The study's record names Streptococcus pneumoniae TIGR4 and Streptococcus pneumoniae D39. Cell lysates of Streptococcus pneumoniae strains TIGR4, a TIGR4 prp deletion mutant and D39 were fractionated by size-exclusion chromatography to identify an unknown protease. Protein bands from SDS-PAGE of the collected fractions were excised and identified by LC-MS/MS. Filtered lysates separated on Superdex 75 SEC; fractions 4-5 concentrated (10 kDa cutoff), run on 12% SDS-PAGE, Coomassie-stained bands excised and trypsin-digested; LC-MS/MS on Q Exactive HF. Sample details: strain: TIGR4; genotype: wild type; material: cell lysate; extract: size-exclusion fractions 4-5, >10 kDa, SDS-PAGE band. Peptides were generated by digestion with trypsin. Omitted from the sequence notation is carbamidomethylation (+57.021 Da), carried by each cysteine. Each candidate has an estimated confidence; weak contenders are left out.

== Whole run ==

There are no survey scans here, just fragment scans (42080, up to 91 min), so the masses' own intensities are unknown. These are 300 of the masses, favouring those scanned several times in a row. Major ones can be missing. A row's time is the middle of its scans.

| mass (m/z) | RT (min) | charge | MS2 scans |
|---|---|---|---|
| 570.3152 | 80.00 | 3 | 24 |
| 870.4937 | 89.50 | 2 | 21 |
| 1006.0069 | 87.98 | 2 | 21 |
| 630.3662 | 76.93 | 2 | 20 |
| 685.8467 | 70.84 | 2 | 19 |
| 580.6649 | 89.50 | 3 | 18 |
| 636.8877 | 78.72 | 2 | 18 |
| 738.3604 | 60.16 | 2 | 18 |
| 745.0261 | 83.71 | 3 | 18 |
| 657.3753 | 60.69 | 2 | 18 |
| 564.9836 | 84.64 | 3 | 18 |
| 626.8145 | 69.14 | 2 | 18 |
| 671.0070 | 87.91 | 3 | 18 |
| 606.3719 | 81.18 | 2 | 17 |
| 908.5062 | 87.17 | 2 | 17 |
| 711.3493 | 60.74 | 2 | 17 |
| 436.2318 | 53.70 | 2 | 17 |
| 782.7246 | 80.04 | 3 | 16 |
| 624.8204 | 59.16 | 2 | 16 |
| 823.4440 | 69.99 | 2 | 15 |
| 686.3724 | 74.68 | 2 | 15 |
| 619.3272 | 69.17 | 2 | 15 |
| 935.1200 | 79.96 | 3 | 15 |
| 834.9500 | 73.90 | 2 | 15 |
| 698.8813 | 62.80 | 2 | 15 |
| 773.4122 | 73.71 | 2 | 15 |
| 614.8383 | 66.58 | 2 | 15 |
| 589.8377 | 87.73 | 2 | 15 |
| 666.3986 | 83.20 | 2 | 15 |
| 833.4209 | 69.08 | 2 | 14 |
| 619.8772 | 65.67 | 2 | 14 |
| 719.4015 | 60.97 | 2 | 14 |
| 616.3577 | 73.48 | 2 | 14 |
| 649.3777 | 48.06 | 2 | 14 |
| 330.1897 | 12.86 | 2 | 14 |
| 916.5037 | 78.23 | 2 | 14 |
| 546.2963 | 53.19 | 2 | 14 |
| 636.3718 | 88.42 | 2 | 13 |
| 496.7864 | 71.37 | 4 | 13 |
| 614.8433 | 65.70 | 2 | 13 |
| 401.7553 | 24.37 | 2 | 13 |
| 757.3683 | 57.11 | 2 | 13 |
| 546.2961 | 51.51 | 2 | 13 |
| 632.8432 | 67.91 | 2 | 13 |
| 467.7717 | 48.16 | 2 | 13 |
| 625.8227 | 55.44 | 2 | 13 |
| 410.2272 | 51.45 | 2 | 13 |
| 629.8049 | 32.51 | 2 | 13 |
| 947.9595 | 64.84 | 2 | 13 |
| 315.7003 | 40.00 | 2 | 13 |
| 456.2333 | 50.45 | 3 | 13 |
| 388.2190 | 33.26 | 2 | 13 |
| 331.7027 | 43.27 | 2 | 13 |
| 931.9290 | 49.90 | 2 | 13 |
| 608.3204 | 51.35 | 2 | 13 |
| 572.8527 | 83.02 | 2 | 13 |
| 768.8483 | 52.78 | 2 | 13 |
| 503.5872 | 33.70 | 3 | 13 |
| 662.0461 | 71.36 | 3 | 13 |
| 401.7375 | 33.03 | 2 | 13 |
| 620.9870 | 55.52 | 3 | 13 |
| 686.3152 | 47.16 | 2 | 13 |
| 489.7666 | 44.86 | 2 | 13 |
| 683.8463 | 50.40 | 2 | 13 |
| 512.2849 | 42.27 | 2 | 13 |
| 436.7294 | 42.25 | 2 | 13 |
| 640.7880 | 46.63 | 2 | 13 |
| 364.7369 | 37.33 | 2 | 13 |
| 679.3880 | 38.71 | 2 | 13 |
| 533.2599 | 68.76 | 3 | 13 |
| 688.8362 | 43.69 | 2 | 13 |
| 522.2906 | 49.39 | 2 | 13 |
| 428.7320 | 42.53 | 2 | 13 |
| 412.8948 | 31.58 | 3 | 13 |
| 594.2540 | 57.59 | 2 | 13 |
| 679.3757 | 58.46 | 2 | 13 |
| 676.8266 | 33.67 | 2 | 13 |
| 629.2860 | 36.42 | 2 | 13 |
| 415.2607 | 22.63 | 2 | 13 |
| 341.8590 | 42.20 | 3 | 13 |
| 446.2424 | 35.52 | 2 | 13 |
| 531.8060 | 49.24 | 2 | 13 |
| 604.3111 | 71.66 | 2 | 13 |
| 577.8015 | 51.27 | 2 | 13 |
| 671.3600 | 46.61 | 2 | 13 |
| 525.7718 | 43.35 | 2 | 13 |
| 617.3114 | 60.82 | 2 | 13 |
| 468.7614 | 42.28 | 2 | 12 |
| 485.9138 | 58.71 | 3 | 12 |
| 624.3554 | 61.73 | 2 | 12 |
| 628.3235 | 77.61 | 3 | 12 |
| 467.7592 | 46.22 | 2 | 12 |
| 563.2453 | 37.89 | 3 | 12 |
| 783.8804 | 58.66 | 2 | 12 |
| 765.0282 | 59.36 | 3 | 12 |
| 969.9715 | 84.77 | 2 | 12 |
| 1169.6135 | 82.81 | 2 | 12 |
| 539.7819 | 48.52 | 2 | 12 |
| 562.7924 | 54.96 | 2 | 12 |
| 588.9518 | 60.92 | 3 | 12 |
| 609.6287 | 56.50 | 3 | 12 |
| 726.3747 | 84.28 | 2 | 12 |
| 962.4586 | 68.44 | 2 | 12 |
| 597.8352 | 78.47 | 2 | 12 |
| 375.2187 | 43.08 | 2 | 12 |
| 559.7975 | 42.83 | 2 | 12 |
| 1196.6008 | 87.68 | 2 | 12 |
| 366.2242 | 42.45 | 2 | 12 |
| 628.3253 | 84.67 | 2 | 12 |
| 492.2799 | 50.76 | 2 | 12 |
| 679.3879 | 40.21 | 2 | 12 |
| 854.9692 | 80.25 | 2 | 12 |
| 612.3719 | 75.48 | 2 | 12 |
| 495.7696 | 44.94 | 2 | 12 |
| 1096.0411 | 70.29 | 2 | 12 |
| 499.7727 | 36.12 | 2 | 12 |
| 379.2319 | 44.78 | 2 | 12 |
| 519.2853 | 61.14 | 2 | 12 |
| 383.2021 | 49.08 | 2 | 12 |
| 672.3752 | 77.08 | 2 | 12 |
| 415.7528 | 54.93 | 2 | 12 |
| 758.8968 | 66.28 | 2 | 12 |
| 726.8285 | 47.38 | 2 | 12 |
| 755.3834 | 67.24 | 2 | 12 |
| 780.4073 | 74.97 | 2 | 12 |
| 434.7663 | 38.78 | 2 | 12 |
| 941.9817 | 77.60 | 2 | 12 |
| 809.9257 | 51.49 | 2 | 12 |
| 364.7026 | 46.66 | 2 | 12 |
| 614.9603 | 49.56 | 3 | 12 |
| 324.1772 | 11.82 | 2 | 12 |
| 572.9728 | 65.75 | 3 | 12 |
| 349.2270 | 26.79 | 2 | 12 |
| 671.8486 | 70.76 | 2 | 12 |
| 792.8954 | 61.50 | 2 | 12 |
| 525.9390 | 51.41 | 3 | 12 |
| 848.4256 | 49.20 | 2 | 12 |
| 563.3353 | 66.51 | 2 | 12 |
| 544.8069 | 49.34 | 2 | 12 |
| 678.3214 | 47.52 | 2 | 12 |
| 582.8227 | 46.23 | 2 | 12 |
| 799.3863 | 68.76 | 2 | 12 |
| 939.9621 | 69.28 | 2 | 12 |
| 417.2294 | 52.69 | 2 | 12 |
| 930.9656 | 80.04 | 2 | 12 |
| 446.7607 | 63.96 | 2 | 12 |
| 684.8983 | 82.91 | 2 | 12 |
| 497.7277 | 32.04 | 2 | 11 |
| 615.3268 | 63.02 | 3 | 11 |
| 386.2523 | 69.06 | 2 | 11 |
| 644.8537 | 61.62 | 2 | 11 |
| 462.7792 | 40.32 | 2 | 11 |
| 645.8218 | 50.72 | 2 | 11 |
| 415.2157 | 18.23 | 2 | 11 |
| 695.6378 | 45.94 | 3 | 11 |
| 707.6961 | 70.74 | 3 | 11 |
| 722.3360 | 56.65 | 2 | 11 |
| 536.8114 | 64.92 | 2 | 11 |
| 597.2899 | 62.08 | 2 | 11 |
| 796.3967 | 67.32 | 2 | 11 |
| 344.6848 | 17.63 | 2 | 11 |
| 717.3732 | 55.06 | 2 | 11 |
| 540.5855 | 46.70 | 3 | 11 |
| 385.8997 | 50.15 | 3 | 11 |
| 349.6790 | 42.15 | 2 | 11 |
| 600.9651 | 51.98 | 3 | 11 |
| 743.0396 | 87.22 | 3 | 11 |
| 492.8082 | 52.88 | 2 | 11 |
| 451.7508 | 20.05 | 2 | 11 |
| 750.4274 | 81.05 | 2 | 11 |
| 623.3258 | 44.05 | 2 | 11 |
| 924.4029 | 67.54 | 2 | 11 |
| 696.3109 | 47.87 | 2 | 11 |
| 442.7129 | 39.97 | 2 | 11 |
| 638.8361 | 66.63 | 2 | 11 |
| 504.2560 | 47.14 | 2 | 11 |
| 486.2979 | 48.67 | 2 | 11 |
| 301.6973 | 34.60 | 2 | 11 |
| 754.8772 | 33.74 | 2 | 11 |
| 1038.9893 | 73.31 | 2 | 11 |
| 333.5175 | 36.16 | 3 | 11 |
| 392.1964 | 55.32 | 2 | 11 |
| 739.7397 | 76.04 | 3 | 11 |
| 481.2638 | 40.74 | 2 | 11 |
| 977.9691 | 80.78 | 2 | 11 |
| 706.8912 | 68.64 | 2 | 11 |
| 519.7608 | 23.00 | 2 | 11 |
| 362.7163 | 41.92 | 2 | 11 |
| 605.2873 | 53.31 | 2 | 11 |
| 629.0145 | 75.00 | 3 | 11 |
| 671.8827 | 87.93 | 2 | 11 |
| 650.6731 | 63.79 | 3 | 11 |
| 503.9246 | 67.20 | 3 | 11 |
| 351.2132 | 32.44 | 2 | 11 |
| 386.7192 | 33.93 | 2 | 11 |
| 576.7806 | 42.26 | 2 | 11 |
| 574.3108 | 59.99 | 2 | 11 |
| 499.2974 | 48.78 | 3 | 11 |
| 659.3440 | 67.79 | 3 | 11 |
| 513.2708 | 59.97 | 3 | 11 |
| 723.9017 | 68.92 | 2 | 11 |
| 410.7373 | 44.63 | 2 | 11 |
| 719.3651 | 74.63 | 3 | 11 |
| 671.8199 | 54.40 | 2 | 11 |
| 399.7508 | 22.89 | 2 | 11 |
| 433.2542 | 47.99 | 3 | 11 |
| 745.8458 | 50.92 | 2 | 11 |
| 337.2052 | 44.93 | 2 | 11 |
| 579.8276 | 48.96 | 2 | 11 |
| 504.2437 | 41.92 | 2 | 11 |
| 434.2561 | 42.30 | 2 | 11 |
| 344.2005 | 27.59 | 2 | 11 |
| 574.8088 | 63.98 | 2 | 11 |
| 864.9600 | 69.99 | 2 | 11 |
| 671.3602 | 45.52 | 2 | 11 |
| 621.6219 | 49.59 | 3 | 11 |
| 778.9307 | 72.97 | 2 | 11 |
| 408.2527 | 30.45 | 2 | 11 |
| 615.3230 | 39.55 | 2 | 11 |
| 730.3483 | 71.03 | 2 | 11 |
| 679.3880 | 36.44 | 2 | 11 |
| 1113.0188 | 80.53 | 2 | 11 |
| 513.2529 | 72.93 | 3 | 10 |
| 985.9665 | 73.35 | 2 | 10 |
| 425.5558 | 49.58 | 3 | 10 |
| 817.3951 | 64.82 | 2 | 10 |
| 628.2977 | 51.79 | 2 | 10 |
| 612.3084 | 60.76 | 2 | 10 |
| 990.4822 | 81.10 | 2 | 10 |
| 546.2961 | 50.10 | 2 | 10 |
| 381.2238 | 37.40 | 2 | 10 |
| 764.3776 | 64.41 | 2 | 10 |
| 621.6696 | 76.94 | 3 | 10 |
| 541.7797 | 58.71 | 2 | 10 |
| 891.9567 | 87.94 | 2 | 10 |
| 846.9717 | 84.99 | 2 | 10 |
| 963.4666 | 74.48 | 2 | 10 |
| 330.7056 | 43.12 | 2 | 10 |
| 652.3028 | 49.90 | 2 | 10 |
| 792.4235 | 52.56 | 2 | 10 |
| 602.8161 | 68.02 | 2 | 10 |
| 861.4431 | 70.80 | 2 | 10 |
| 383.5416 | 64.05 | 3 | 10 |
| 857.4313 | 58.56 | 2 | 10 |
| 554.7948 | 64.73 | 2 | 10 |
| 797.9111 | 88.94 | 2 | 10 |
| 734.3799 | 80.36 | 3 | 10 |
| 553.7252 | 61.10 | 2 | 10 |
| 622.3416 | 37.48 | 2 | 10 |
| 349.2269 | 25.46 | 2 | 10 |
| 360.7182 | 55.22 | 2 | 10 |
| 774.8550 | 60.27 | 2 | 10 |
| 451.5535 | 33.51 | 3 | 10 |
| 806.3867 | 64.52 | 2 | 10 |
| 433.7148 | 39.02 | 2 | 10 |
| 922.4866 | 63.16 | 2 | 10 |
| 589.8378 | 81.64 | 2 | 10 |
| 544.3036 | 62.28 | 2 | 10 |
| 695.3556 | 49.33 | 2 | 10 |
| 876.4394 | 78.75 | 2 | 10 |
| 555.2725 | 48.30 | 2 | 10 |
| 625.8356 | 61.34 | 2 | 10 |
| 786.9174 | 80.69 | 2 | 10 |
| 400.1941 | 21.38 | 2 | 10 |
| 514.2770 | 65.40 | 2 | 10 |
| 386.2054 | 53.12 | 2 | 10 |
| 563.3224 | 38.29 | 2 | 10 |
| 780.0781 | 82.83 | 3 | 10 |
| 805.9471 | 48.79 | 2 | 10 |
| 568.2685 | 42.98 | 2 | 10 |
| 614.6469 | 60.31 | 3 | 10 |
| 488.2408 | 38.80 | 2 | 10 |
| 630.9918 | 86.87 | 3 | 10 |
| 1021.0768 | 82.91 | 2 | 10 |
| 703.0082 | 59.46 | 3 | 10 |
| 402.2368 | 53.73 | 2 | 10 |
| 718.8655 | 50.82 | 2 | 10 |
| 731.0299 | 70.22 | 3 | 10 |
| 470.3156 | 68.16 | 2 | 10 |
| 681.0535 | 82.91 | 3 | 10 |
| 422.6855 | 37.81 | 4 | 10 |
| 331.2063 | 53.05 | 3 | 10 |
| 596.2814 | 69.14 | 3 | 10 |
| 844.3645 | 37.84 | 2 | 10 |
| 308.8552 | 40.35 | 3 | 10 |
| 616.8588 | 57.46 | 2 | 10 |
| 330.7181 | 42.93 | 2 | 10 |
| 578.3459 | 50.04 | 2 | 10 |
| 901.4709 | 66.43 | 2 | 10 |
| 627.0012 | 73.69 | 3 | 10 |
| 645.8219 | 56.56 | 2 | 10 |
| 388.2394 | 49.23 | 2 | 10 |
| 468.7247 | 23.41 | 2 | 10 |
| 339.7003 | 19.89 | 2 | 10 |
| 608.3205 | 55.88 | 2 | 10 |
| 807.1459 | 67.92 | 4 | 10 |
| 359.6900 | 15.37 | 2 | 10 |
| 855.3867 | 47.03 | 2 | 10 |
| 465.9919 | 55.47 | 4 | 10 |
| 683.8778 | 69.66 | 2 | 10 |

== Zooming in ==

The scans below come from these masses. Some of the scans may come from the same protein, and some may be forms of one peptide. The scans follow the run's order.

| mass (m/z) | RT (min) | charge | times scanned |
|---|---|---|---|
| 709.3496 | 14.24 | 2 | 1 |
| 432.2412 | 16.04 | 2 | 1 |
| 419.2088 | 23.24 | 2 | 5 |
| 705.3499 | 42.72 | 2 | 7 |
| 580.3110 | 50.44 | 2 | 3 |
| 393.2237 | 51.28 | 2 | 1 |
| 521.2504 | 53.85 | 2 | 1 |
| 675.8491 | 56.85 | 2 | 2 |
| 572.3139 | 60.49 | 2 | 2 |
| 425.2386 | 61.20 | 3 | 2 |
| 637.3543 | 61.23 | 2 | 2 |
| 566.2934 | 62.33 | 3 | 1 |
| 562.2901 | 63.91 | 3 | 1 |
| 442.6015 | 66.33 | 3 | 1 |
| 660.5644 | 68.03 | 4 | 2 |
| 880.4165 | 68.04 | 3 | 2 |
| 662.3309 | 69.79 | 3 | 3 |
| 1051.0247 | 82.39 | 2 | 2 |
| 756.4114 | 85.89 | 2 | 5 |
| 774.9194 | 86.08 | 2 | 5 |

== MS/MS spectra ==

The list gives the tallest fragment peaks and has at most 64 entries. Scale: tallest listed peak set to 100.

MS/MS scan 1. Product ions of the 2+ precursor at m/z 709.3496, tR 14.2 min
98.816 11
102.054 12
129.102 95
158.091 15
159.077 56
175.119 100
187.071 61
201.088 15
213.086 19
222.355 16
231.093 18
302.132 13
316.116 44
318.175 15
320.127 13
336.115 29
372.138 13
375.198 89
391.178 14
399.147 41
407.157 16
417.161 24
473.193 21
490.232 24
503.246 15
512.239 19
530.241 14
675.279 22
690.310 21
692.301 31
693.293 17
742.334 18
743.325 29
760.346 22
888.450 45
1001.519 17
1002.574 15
Assignment: DAETLKQEANGNK
Confidence: near certain, 99%
Protein: Zinc metalloprotease ZmpB (zmpB, Q9L7Q2)
Marked peaks:
98.816 11 n/a
102.054 12 imm. E
129.102 95 y1-H2O
158.091 15 n/a
159.077 56 a2
175.119 100 n/a
187.071 61 b2
201.088 15 n/a
213.086 19 n/a
222.355 16 n/a
231.093 18 n/a
302.132 13 AET internal
316.116 44 b3
318.175 15 y3
320.127 13 n/a
336.115 29 n/a
372.138 13 n/a
375.198 89 n/a
391.178 14 n/a
399.147 41 b4-H2O
407.157 16 n/a
417.161 24 b4
473.193 21 n/a
490.232 24 n/a
503.246 15 y5
512.239 19 b5-H2O
530.241 14 b5
675.279 22 n/a
690.310 21 n/a
692.301 31 n/a
693.293 17 n/a
742.334 18 y7-H2O
743.325 29 y7-NH3
760.346 22 y7
888.450 45 y8
1001.519 17 y9
1002.574 15 n/a

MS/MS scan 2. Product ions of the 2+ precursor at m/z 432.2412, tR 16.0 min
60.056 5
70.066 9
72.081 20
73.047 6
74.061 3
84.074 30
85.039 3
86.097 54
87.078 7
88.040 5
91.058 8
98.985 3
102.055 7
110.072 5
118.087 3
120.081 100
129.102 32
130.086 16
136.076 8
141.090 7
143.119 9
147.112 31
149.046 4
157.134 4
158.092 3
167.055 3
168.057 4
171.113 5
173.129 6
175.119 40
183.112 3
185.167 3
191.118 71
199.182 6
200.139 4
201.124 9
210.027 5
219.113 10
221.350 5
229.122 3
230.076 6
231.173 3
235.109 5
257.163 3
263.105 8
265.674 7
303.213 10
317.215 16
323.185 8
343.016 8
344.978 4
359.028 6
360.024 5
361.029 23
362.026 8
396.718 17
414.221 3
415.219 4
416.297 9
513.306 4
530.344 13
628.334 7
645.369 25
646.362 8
Assignment: AFDNLKR
Confidence: near certain, 99%
Protein: Zinc metalloprotease ZmpB (zmpB, Q9L7Q2)
Marked peaks:
60.056 5 n/a
70.066 9 n/a
72.081 20 n/a
73.047 6 n/a
74.061 3 n/a
84.074 30 n/a
85.039 3 n/a
86.097 54 imm. L/I
87.078 7 n/a
88.040 5 imm. D
91.058 8 n/a
98.985 3 n/a
102.055 7 n/a
110.072 5 n/a
118.087 3 n/a
120.081 100 imm. F
129.102 32 n/a
130.086 16 n/a
136.076 8 n/a
141.090 7 n/a
143.119 9 n/a
147.112 31 n/a
149.046 4 n/a
157.134 4 n/a
158.092 3 y1-NH3
167.055 3 n/a
168.057 4 n/a
171.113 5 n/a
173.129 6 n/a
175.119 40 y1
183.112 3 n/a
185.167 3 n/a
191.118 71 a2
199.182 6 n/a
200.139 4 n/a
201.124 9 n/a
210.027 5 n/a
219.113 10 b2
221.350 5 n/a
229.122 3 n/a
230.076 6 DN internal
231.173 3 n/a
235.109 5 FD-CO internal
257.163 3 y4-NH3²⁺
263.105 8 FD internal
265.674 7 y4²⁺
303.213 10 y2
317.215 16 n/a
323.185 8 y5²⁺
343.016 8 n/a
344.978 4 n/a
359.028 6 n/a
360.024 5 n/a
361.029 23 n/a
362.026 8 n/a
396.718 17 y6²⁺
414.221 3 n/a
415.219 4 n/a
416.297 9 y3
513.306 4 y4-NH3
530.344 13 y4
628.334 7 y5-NH3
645.369 25 y5
646.362 8 n/a

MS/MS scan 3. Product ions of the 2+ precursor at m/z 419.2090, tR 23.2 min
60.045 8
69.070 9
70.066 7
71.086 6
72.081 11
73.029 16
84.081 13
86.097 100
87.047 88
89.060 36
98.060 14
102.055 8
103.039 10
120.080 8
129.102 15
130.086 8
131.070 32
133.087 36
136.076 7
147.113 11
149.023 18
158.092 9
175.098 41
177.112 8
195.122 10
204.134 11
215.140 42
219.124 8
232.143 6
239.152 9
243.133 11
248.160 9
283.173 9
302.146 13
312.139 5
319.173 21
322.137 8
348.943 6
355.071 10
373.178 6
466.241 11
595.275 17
Assignment: IEEFSGR
Confidence: very likely, 95%
Protein: Phosphopentomutase (deoB, Q04L81)
Marked peaks:
60.045 8 imm. S
69.070 9 n/a
70.066 7 n/a
71.086 6 n/a
72.081 11 n/a
73.029 16 n/a
84.081 13 n/a
86.097 100 imm. L/I
87.047 88 n/a
89.060 36 n/a
98.060 14 n/a
102.055 8 imm. E
103.039 10 n/a
120.080 8 imm. F
129.102 15 n/a
130.086 8 n/a
131.070 32 n/a
133.087 36 n/a
136.076 7 n/a
147.113 11 n/a
149.023 18 n/a
158.092 9 y1-NH3
175.098 41 n/a
177.112 8 n/a
195.122 10 n/a
204.134 11 n/a
215.140 42 a2
219.124 8 n/a
232.143 6 y2
239.152 9 n/a
243.133 11 b2
248.160 9 n/a
283.173 9 n/a
302.146 13 y3-NH3
312.139 5 n/a
319.173 21 y3
322.137 8 n/a
348.943 6 n/a
355.071 10 n/a
373.178 6 n/a
466.241 11 y4
595.275 17 y5

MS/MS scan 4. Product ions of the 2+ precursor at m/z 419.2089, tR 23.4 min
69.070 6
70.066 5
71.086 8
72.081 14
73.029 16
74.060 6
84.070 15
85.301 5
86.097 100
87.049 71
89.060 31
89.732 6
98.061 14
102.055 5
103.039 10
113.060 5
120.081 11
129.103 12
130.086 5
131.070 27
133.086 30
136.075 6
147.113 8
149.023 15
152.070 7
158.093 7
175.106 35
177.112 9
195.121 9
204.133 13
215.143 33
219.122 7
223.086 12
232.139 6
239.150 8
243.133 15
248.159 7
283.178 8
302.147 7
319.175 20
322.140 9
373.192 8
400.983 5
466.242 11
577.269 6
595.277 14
The same precursor as scan 3 and at about the same time. Shared peaks include that scan's b2, y2, y3, y4 and y5.
Assignment: IEEFSGR
Confidence: very likely, 95%
Protein: Phosphopentomutase (deoB, Q04L81)
Marked peaks:
69.070 6 n/a
70.066 5 n/a
71.086 8 n/a
72.081 14 n/a
73.029 16 n/a
74.060 6 n/a
84.070 15 n/a
85.301 5 n/a
86.097 100 imm. L/I
87.049 71 n/a
89.060 31 n/a
89.732 6 n/a
98.061 14 n/a
102.055 5 imm. E
103.039 10 n/a
113.060 5 n/a
120.081 11 imm. F
129.103 12 n/a
130.086 5 n/a
131.070 27 n/a
133.086 30 n/a
136.075 6 n/a
147.113 8 n/a
149.023 15 n/a
152.070 7 n/a
158.093 7 y1-NH3
175.106 35 n/a
177.112 9 n/a
195.121 9 n/a
204.133 13 n/a
215.143 33 n/a
219.122 7 n/a
223.086 12 n/a
232.139 6 y2
239.150 8 n/a
243.133 15 b2
248.159 7 n/a
283.178 8 n/a
302.147 7 y3-NH3
319.175 20 y3
322.140 9 n/a
373.192 8 n/a
400.983 5 n/a
466.242 11 y4
577.269 6 y5-H2O
595.277 14 y5

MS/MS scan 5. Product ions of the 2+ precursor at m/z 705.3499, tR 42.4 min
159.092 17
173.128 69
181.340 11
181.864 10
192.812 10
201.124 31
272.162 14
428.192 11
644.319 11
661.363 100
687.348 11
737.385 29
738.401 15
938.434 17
Assignment: TVAAESNPTGYATK
Confidence: toss-up, 60%
Alternatives: none of these, toss-up, 40%
Protein: Phosphopentomutase (deoB, Q04L81), if the peptide is right
Marked peaks:
159.092 17 n/a
173.128 69 a2
181.340 11 n/a
181.864 10 n/a
192.812 10 n/a
201.124 31 b2
272.162 14 b3
428.192 11 n/a
644.319 11 n/a
661.363 100 n/a
687.348 11 n/a
737.385 29 y7
738.401 15 n/a
938.434 17 n/a

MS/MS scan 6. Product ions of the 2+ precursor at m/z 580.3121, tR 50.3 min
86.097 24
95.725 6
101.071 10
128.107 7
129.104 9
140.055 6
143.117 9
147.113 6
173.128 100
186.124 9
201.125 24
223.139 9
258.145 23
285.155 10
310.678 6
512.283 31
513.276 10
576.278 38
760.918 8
Assignment: TVGLNVPNM[+15.9949]AK
Confidence: very likely, 90%
Protein: Phosphopentomutase (deoB, Q04L81)
Marked peaks:
86.097 24 imm. L/I
95.725 6 n/a
101.071 10 n/a
128.107 7 n/a
129.104 9 y1-H2O
140.055 6 n/a
143.117 9 n/a
147.113 6 y1
173.128 100 a2
186.124 9 n/a
201.125 24 b2
223.139 9 n/a
258.145 23 b3
285.155 10 GLN internal
310.678 6 n/a
512.283 31 y5-CH4SO
513.276 10 n/a
576.278 38 y5
760.918 8 n/a

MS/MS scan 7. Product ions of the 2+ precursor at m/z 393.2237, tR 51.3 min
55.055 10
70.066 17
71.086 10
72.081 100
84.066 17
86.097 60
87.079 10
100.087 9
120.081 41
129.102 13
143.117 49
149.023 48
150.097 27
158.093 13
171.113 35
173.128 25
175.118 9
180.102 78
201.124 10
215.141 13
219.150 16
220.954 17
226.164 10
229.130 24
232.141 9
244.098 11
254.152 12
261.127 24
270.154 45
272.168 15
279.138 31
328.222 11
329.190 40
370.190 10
Assignment: unidentified

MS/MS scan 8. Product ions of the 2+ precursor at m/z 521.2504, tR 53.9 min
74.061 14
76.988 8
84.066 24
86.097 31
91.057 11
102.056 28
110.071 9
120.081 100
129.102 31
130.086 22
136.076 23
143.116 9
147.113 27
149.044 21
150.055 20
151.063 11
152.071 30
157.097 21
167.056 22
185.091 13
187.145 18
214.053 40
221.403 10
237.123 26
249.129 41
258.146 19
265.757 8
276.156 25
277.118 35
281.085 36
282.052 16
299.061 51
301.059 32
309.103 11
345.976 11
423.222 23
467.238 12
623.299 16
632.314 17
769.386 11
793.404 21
Assignment: TM[+15.9949]GLAEFEK
Confidence: near certain, 99%
Protein: Phosphopentomutase (deoB, Q04L81)
Marked peaks:
74.061 14 a1
76.988 8 n/a
84.066 24 n/a
86.097 31 imm. L/I
91.057 11 n/a
102.056 28 imm. E
110.071 9 n/a
120.081 100 imm. F
129.102 31 y1-H2O
130.086 22 y1-NH3
136.076 23 n/a
143.116 9 n/a
147.113 27 y1
149.044 21 n/a
150.055 20 n/a
151.063 11 n/a
152.071 30 n/a
157.097 21 n/a
167.056 22 n/a
185.091 13 b2-CH4SO
187.145 18 n/a
214.053 40 n/a
221.403 10 n/a
237.123 26 n/a
249.129 41 n/a
258.146 19 y2-H2O
265.757 8 n/a
276.156 25 y2
277.118 35 n/a
281.085 36 n/a
282.052 16 n/a
299.061 51 n/a
301.059 32 n/a
309.103 11 n/a
345.976 11 n/a
423.222 23 y3
467.238 12 n/a
623.299 16 y5
632.314 17 n/a
769.386 11 n/a
793.404 21 y7

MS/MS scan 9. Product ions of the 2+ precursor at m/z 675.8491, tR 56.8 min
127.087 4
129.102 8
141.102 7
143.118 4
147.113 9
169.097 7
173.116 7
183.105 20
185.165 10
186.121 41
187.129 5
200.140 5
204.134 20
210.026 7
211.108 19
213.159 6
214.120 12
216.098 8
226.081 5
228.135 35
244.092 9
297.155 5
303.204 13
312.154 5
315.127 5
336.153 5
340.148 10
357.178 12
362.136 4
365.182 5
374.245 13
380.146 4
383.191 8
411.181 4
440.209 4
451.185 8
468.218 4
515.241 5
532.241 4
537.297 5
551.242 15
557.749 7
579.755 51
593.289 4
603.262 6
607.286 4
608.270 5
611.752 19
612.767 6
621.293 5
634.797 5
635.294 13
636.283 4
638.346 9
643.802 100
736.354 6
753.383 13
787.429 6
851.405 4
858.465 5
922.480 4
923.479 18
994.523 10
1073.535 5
Assignment: LNEAGIDTYAVGK
Confidence: near certain, 99%
Protein: Phosphopentomutase (deoB, Q04L81)
Marked peaks:
127.087 4 n/a
129.102 8 y1-H2O
141.102 7 n/a
143.118 4 n/a
147.113 9 y1
169.097 7 n/a
173.116 7 n/a
183.105 20 n/a
185.165 10 n/a
186.121 41 n/a
187.129 5 n/a
200.140 5 a2
204.134 20 y2
210.026 7 n/a
211.108 19 b2-NH3
213.159 6 n/a
214.120 12 n/a
216.098 8 n/a
226.081 5 n/a
228.135 35 b2
244.092 9 n/a
297.155 5 n/a
303.204 13 y3
312.154 5 n/a
315.127 5 n/a
336.153 5 n/a
340.148 10 b3-NH3
357.178 12 b3
362.136 4 DTY-H2O internal
365.182 5 n/a
374.245 13 y4
380.146 4 DTY internal
383.191 8 n/a
411.181 4 b4-NH3
440.209 4 n/a
451.185 8 DTYA internal
468.218 4 b5-NH3
515.241 5 n/a
532.241 4 n/a
537.297 5 y5
551.242 15 n/a
557.749 7 n/a
579.755 51 n/a
593.289 4 n/a
603.262 6 n/a
607.286 4 n/a
608.270 5 n/a
611.752 19 n/a
612.767 6 n/a
621.293 5 n/a
634.797 5 n/a
635.294 13 n/a
636.283 4 n/a
638.346 9 y6
643.802 100 n/a
736.354 6 y7-NH3
753.383 13 y7
787.429 6 n/a
851.405 4 n/a
858.465 5 n/a
922.480 4 n/a
923.479 18 y9
994.523 10 y10
1073.535 5 n/a

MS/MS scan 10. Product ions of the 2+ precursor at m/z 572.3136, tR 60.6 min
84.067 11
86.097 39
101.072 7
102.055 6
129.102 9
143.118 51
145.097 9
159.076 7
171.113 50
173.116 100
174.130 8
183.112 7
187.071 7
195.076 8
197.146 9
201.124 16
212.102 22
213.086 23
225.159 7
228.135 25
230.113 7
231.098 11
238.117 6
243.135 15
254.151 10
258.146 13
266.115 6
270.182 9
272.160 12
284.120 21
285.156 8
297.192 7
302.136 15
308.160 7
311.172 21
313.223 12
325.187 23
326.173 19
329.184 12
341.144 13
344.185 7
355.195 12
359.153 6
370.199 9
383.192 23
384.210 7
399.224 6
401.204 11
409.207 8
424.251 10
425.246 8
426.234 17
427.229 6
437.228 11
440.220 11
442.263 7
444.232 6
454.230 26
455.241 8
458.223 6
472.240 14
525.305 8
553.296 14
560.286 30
Against scan 6, this peptide measures about 16.00 Da lighter. The peaks in common include that scan's b2 and b3. Shifted by that mass: that scan's y5 to 560.286.
Assignment: TVGLNVPNMAK
Confidence: very likely, 90%
Protein: Phosphopentomutase (deoB, Q04L81)
Marked peaks:
84.067 11 n/a
86.097 39 imm. L/I
101.072 7 n/a
102.055 6 n/a
129.102 9 y1-H2O
143.118 51 n/a
145.097 9 n/a
159.076 7 n/a
171.113 50 n/a
173.116 100 n/a
174.130 8 n/a
183.112 7 b2-H2O
187.071 7 n/a
195.076 8 n/a
197.146 9 n/a
201.124 16 b2
212.102 22 n/a
213.086 23 n/a
225.159 7 n/a
228.135 25 n/a
230.113 7 n/a
231.098 11 n/a
238.117 6 n/a
243.135 15 n/a
254.151 10 n/a
258.146 13 b3
266.115 6 n/a
270.182 9 n/a
272.160 12 n/a
284.120 21 n/a
285.156 8 n/a
297.192 7 n/a
302.136 15 n/a
308.160 7 n/a
311.172 21 n/a
313.223 12 n/a
325.187 23 n/a
326.173 19 n/a
329.184 12 n/a
341.144 13 n/a
344.185 7 n/a
355.195 12 n/a
359.153 6 n/a
370.199 9 n/a
383.192 23 n/a
384.210 7 n/a
399.224 6 n/a
401.204 11 n/a
409.207 8 n/a
424.251 10 n/a
425.246 8 n/a
426.234 17 n/a
427.229 6 n/a
437.228 11 n/a
440.220 11 n/a
442.263 7 n/a
444.232 6 n/a
454.230 26 n/a
455.241 8 n/a
458.223 6 n/a
472.240 14 n/a
525.305 8 n/a
553.296 14 n/a
560.286 30 y5

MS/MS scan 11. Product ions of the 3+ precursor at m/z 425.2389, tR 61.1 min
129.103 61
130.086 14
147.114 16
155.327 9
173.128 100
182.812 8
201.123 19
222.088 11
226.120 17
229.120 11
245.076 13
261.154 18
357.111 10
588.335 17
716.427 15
Assignment: SLEDIKDIVNK
Confidence: near certain, 99%
Protein: Zinc metalloprotease ZmpB (zmpB, Q9L7Q2)
Marked peaks:
129.103 61 y1-H2O
130.086 14 y1-NH3
147.114 16 y1
155.327 9 n/a
173.128 100 a2
182.812 8 n/a
201.123 19 b2
222.088 11 n/a
226.120 17 n/a
229.120 11 DI internal
245.076 13 ED internal
261.154 18 y2
357.111 10 n/a
588.335 17 y5
716.427 15 y6

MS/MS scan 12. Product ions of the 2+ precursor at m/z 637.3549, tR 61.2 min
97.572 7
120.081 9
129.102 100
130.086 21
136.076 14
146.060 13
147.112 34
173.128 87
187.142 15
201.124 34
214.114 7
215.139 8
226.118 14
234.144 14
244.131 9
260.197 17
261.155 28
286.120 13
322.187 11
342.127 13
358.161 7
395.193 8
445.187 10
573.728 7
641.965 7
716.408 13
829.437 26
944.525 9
Same neutral mass as scan 11, at another charge and at about the same time. Recurring here: that scan's b2, y1 and y2.
Assignment: SLEDIKDIVNK
Confidence: near certain, 99%
Protein: Zinc metalloprotease ZmpB (zmpB, Q9L7Q2)
Marked peaks:
97.572 7 n/a
120.081 9 n/a
129.102 100 y1-H2O
130.086 21 y1-NH3
136.076 14 n/a
146.060 13 n/a
147.112 34 y1
173.128 87 a2
187.142 15 n/a
201.124 34 b2
214.114 7 n/a
215.139 8 n/a
226.118 14 n/a
234.144 14 n/a
244.131 9 y2-NH3
260.197 17 n/a
261.155 28 y2
286.120 13 n/a
322.187 11 n/a
342.127 13 n/a
358.161 7 LED internal
395.193 8 n/a
445.187 10 b4
573.728 7 n/a
641.965 7 n/a
716.408 13 n/a
829.437 26 n/a
944.525 9 y8

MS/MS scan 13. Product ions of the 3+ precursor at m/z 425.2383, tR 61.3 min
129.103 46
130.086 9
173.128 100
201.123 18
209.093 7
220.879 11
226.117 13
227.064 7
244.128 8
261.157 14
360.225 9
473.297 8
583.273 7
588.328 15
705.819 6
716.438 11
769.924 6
The same precursor as scan 11 and at about the same time. Shared peaks include scan 11's b2, y2, y5 and y6.
Assignment: SLEDIKDIVNK
Confidence: near certain, 99%
Protein: Zinc metalloprotease ZmpB (zmpB, Q9L7Q2)
Marked peaks:
129.103 46 y1-H2O
130.086 9 y1-NH3
173.128 100 a2
201.123 18 b2
209.093 7 n/a
220.879 11 n/a
226.117 13 n/a
227.064 7 n/a
244.128 8 y2-NH3
261.157 14 y2
360.225 9 y3
473.297 8 n/a
583.273 7 n/a
588.328 15 y5
705.819 6 n/a
716.438 11 y6
769.924 6 n/a

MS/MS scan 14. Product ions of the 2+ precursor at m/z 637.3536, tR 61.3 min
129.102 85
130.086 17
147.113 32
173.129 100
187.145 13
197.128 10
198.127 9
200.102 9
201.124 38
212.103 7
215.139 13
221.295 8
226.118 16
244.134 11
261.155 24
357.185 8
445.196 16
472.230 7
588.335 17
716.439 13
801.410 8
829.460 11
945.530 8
Same neutral mass as scan 13, at another charge and at about the same time. Shared peaks include scan 13's b2, y2, y5 and y6.
Assignment: SLEDIKDIVNK
Confidence: near certain, 99%
Protein: Zinc metalloprotease ZmpB (zmpB, Q9L7Q2)
Marked peaks:
129.102 85 y1-H2O
130.086 17 y1-NH3
147.113 32 y1
173.129 100 a2
187.145 13 n/a
197.128 10 n/a
198.127 9 n/a
200.102 9 n/a
201.124 38 b2
212.103 7 n/a
215.139 13 n/a
221.295 8 n/a
226.118 16 n/a
244.134 11 y2-NH3
261.155 24 y2
357.185 8 n/a
445.196 16 b4
472.230 7 n/a
588.335 17 y5
716.439 13 y6
801.410 8 b7
829.460 11 n/a
945.530 8 n/a

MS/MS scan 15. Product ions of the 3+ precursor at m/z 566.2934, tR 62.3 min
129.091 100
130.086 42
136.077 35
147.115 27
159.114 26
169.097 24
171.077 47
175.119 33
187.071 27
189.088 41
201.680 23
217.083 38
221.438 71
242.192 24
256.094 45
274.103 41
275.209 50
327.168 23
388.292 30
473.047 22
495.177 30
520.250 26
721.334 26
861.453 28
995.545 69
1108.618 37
Assignment: TDGESVLSDEYIIKK
Confidence: near certain, 99%
Protein: Zinc metalloprotease ZmpB (zmpB, Q9L7Q2)
Marked peaks:
129.091 100 n/a
130.086 42 y1-NH3
136.077 35 imm. Y
147.115 27 y1
159.114 26 n/a
169.097 24 n/a
171.077 47 n/a
175.119 33 n/a
187.071 27 GE internal
189.088 41 a2
201.680 23 n/a
217.083 38 b2
221.438 71 n/a
242.192 24 n/a
256.094 45 b3-H2O
274.103 41 b3
275.209 50 y2
327.168 23 n/a
388.292 30 y3
473.047 22 n/a
495.177 30 SDEY internal
520.250 26 n/a
721.334 26 n/a
861.453 28 n/a
995.545 69 y8
1108.618 37 y9

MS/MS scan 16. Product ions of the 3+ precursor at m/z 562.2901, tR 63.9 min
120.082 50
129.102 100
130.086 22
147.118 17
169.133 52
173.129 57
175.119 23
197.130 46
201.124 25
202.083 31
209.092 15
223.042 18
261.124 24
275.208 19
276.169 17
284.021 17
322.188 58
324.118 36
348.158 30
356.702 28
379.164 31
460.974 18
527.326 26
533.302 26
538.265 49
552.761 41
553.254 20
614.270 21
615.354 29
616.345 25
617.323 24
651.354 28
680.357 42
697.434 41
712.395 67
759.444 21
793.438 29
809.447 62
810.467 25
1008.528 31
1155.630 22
Assignment: ISNNTFNTIEEFKK
Confidence: very likely, 90%
Protein: Zinc metalloprotease ZmpB (zmpB, Q9L7Q2)
Marked peaks:
120.082 50 imm. F
129.102 100 y1-H2O
130.086 22 y1-NH3
147.118 17 n/a
169.133 52 n/a
173.129 57 a2
175.119 23 n/a
197.130 46 n/a
201.124 25 b2
202.083 31 n/a
209.092 15 n/a
223.042 18 n/a
261.124 24 n/a
275.208 19 y2
276.169 17 n/a
284.021 17 n/a
322.188 58 n/a
324.118 36 n/a
348.158 30 n/a
356.702 28 n/a
379.164 31 n/a
460.974 18 n/a
527.326 26 n/a
533.302 26 y4-H2O
538.265 49 n/a
552.761 41 n/a
553.254 20 n/a
614.270 21 n/a
615.354 29 n/a
616.345 25 n/a
617.323 24 n/a
651.354 28 n/a
680.357 42 y5
697.434 41 n/a
712.395 67 n/a
759.444 21 n/a
793.438 29 y6
809.447 62 n/a
810.467 25 n/a
1008.528 31 y8
1155.630 22 n/a

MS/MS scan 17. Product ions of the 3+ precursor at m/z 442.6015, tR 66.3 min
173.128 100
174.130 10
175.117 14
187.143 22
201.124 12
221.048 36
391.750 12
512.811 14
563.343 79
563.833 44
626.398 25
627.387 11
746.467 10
Assignment: SITLERPALLGR
Confidence: very likely, 90%
Protein: Phosphopentomutase (deoB, Q04L81)
Marked peaks:
173.128 100 a2
174.130 10 a2 13C
175.117 14 y1
187.143 22 n/a
201.124 12 b2
221.048 36 n/a
391.750 12 y7²⁺
512.811 14 y9²⁺
563.343 79 y10²⁺
563.833 44 n/a
626.398 25 y6
627.387 11 n/a
746.467 10 n/a

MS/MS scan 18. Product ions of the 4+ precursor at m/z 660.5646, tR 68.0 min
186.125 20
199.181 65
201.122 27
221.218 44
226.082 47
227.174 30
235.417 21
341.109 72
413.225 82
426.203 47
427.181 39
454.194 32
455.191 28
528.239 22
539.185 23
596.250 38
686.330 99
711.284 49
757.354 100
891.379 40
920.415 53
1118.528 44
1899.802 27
Assignment: ENDLLLITADHGNDPTYAGTDHTR
Confidence: toss-up, 60%
Alternatives: none of these, toss-up, 40%
Protein: Phosphopentomutase (deoB, Q04L81), if the peptide is right
Marked peaks:
186.125 20 n/a
199.181 65 LL-CO internal
201.122 27 n/a
221.218 44 n/a
226.082 47 b2-H2O
227.174 30 LL internal
235.417 21 n/a
341.109 72 b3-H2O
413.225 82 y3
426.203 47 n/a
427.181 39 n/a
454.194 32 b4-H2O
455.191 28 TDHT internal
528.239 22 n/a
539.185 23 n/a
596.250 38 n/a
686.330 99 y6
711.284 49 n/a
757.354 100 y7
891.379 40 n/a
920.415 53 y8
1118.528 44 y10
1899.802 27 n/a

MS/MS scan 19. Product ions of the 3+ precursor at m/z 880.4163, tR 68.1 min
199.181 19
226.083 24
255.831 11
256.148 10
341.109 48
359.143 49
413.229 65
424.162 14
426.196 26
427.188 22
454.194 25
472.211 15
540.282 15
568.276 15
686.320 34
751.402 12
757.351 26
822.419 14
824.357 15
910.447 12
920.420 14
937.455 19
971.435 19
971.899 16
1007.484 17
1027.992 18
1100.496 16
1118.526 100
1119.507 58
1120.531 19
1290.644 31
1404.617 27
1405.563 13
Assignment: ENDLLLITADHGNDPTYAGTDHTR
Confidence: very likely, 90%
Protein: Phosphopentomutase (deoB, Q04L81)
Marked peaks:
199.181 19 n/a
226.083 24 b2-H2O
255.831 11 n/a
256.148 10 n/a
341.109 48 b3-H2O
359.143 49 n/a
413.229 65 y3
424.162 14 DHGN internal
426.196 26 n/a
427.188 22 n/a
454.194 25 b4-H2O
472.211 15 b4
540.282 15 n/a
568.276 15 n/a
686.320 34 y6
751.402 12 n/a
757.351 26 y7
822.419 14 n/a
824.357 15 n/a
910.447 12 n/a
920.420 14 y8
937.455 19 n/a
971.435 19 y18²⁺
971.899 16 n/a
1007.484 17 n/a
1027.992 18 y19²⁺
1100.496 16 y10-H2O
1118.526 100 y10
1119.507 58 n/a
1120.531 19 n/a
1290.644 31 n/a
1404.617 27 y13
1405.563 13 n/a

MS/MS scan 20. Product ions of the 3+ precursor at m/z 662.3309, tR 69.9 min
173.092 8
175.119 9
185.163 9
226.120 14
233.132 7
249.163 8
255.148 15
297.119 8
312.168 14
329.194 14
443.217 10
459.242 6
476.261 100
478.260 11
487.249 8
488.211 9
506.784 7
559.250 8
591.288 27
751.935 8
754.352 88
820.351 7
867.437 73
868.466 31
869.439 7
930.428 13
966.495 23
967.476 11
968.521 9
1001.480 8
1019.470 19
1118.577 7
Assignment: EANKPYSGTAVIYDFGPR
Confidence: very likely, 90%
Protein: a variant or close relative of Phosphopentomutase (deoB, Q04L81)
Marked peaks:
173.092 8 a2
175.119 9 y1
185.163 9 n/a
226.120 14 n/a
233.132 7 n/a
249.163 8 n/a
255.148 15 y2-NH3
297.119 8 b3-H2O
312.168 14 y3-NH3
329.194 14 y3
443.217 10 b4
459.242 6 y4-NH3
476.261 100 y4
478.260 11 n/a
487.249 8 n/a
488.211 9 n/a
506.784 7 n/a
559.250 8 n/a
591.288 27 y5
751.935 8 n/a
754.352 88 y6
820.351 7 n/a
867.437 73 y7
868.466 31 n/a
869.439 7 n/a
930.428 13 b9-H2O
966.495 23 y8
967.476 11 n/a
968.521 9 n/a
1001.480 8 b10-H2O
1019.470 19 b10
1118.577 7 n/a

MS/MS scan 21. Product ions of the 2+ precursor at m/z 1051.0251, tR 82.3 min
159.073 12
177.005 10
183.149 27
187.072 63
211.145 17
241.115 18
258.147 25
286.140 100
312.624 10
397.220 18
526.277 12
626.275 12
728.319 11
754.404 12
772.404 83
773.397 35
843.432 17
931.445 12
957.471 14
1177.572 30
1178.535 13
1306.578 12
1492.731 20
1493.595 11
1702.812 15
Assignment: DAVIPIWEGYNAPGGWVEK
Confidence: very likely, 90%
Protein: Zinc metalloprotease ZmpB (zmpB, Q9L7Q2)
Marked peaks:
159.073 12 n/a
177.005 10 n/a
183.149 27 IP-CO internal
187.072 63 b2
211.145 17 IP internal
241.115 18 n/a
258.147 25 a3
286.140 100 b3
312.624 10 n/a
397.220 18 n/a
526.277 12 n/a
626.275 12 n/a
728.319 11 n/a
754.404 12 n/a
772.404 83 y7
773.397 35 n/a
843.432 17 y8
931.445 12 n/a
957.471 14 y9
1177.572 30 y11
1178.535 13 n/a
1306.578 12 n/a
1492.731 20 n/a
1493.595 11 n/a
1702.812 15 y15

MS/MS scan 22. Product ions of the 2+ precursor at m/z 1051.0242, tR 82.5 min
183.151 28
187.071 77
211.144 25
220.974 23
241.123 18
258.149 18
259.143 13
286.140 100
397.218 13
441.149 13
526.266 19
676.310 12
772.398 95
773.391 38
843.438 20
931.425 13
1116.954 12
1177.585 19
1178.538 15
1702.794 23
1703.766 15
Same precursor as scan 21 and at about the same time. Shared peaks include that scan's b2, b3, y7 and y8.
Assignment: DAVIPIWEGYNAPGGWVEK
Confidence: very likely, 90%
Protein: Zinc metalloprotease ZmpB (zmpB, Q9L7Q2)
Marked peaks:
183.151 28 IP-CO internal
187.071 77 b2
211.144 25 IP internal
220.974 23 n/a
241.123 18 n/a
258.149 18 a3
259.143 13 n/a
286.140 100 b3
397.218 13 n/a
441.149 13 n/a
526.266 19 PIWE internal
676.310 12 n/a
772.398 95 y7
773.391 38 n/a
843.438 20 y8
931.425 13 n/a
1116.954 12 n/a
1177.585 19 n/a
1178.538 15 n/a
1702.794 23 n/a
1703.766 15 n/a

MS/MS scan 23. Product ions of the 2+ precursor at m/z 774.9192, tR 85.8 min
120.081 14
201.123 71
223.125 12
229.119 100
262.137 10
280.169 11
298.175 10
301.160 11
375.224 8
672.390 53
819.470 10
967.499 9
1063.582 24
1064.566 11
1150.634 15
Assignment: DLAVSPFFPTVLDK
Confidence: near certain, 99%
Protein: a variant or close relative of Phosphopentomutase (deoB, Q04L81)
Marked peaks:
120.081 14 imm. F
201.123 71 a2
223.125 12 n/a
229.119 100 b2
262.137 10 y2
280.169 11 n/a
298.175 10 PTV internal
301.160 11 n/a
375.224 8 y3
672.390 53 y6
819.470 10 y7
967.499 9 n/a
1063.582 24 y9
1064.566 11 n/a
1150.634 15 y10

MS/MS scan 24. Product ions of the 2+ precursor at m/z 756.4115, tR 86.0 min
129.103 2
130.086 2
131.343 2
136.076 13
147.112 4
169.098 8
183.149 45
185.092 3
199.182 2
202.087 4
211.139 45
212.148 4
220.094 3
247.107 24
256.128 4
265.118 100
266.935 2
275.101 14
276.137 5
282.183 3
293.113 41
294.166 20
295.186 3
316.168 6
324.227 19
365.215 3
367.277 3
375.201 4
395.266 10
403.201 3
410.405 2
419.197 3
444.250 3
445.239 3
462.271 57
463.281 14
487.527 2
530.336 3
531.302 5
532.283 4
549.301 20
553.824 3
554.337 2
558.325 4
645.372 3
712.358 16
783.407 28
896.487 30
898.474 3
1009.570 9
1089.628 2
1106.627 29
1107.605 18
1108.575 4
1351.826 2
Assignment: EYIPLLAYSPAFK
Confidence: near certain, 99%
Protein: Phosphopentomutase (deoB, Q04L81)
Marked peaks:
129.103 2 y1-H2O
130.086 2 y1-NH3
131.343 2 n/a
136.076 13 imm. Y
147.112 4 y1
169.098 8 PA internal
183.149 45 n/a
185.092 3 SP internal
199.182 2 n/a
202.087 4 n/a
211.139 45 n/a
212.148 4 n/a
220.094 3 n/a
247.107 24 n/a
256.128 4 SPA internal
265.118 100 a2
266.935 2 n/a
275.101 14 b2-H2O
276.137 5 n/a
282.183 3 n/a
293.113 41 b2
294.166 20 n/a
295.186 3 n/a
316.168 6 PAF internal
324.227 19 IPL internal
365.215 3 y3
367.277 3 n/a
375.201 4 n/a
395.266 10 PLLA internal
403.201 3 SPAF internal
410.405 2 n/a
419.197 3 n/a
444.250 3 n/a
445.239 3 y4-NH3
462.271 57 y4
463.281 14 n/a
487.527 2 n/a
530.336 3 n/a
531.302 5 y5-H2O
532.283 4 y5-NH3
549.301 20 y5
553.824 3 y10²⁺
554.337 2 n/a
558.325 4 PLLAY internal
645.372 3 n/a
712.358 16 y6
783.407 28 y7
896.487 30 y8
898.474 3 n/a
1009.570 9 y9
1089.628 2 n/a
1106.627 29 y10
1107.605 18 n/a
1108.575 4 n/a
1351.826 2 n/a

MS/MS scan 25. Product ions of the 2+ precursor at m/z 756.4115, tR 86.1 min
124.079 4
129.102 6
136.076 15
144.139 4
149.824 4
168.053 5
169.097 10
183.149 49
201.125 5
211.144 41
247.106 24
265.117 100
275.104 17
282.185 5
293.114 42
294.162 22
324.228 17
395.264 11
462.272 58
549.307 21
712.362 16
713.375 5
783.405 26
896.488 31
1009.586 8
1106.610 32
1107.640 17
The same precursor as scan 24 and at about the same time. Shared peaks include scan 24's b2, y4, y5, y6, y7, y8, y9 and y10.
Assignment: EYIPLLAYSPAFK
Confidence: near certain, 99%
Protein: Phosphopentomutase (deoB, Q04L81)
Marked peaks:
124.079 4 n/a
129.102 6 y1-H2O
136.076 15 imm. Y
144.139 4 n/a
149.824 4 n/a
168.053 5 n/a
169.097 10 PA internal
183.149 49 IP-CO internal
201.125 5 n/a
211.144 41 IP internal
247.106 24 n/a
265.117 100 a2
275.104 17 b2-H2O
282.185 5 n/a
293.114 42 b2
294.162 22 n/a
324.228 17 IPL internal
395.264 11 PLLA internal
462.272 58 y4
549.307 21 y5
712.362 16 y6
713.375 5 n/a
783.405 26 y7
896.488 31 y8
1009.586 8 y9
1106.610 32 y10
1107.640 17 n/a

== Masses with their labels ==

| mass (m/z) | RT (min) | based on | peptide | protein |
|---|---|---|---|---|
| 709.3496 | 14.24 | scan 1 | DAETLKQEANGNK | zmpB |
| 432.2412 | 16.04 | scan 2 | AFDNLKR | zmpB |
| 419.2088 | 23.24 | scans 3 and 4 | IEEFSGR | deoB |
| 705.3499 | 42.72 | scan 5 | TVAAESNPTGYATK (uncertain) | deoB, if the peptide is right |
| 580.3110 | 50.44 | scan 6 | TVGLNVPNM[+15.9949]AK | deoB |
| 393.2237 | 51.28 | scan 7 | unknown | - |
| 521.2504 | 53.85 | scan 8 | TM[+15.9949]GLAEFEK | deoB |
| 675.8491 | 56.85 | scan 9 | LNEAGIDTYAVGK | deoB |
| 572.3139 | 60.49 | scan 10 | TVGLNVPNMAK | deoB |
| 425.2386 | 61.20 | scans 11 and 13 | SLEDIKDIVNK | zmpB |
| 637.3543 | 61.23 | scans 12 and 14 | SLEDIKDIVNK | zmpB |
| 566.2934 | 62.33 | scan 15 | TDGESVLSDEYIIKK | zmpB |
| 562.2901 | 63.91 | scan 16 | ISNNTFNTIEEFKK | zmpB |
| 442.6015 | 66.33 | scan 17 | SITLERPALLGR | deoB |
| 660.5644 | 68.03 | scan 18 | ENDLLLITADHGNDPTYAGTDHTR (uncertain) | deoB, if the peptide is right |
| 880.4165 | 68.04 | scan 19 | ENDLLLITADHGNDPTYAGTDHTR | deoB |
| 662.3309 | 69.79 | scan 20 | EANKPYSGTAVIYDFGPR | a variant or close relative of deoB |
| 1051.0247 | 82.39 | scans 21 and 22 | DAVIPIWEGYNAPGGWVEK | zmpB |
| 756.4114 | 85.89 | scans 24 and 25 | EYIPLLAYSPAFK | deoB |
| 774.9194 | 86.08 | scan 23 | DLAVSPFFPTVLDK | a variant or close relative of deoB |

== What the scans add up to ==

- Scans 1, 2, 11, 12, 13, 14, 15, 16, 21 and 22: 6 peptides of Zinc metalloprotease ZmpB (zmpB, Q9L7Q2). These scans cover residues 1398-1404, 1443-1453, 1480-1498, 1794-1822 and 1863-1875 of its 1906 residues.
- Scans 3, 4, 6, 8, 9, 10, 17, 19, 20, 23, 24 and 25: 9 peptides of Phosphopentomutase (deoB, Q04L81) or of its close relatives. Scans 5 and 18 may belong here too.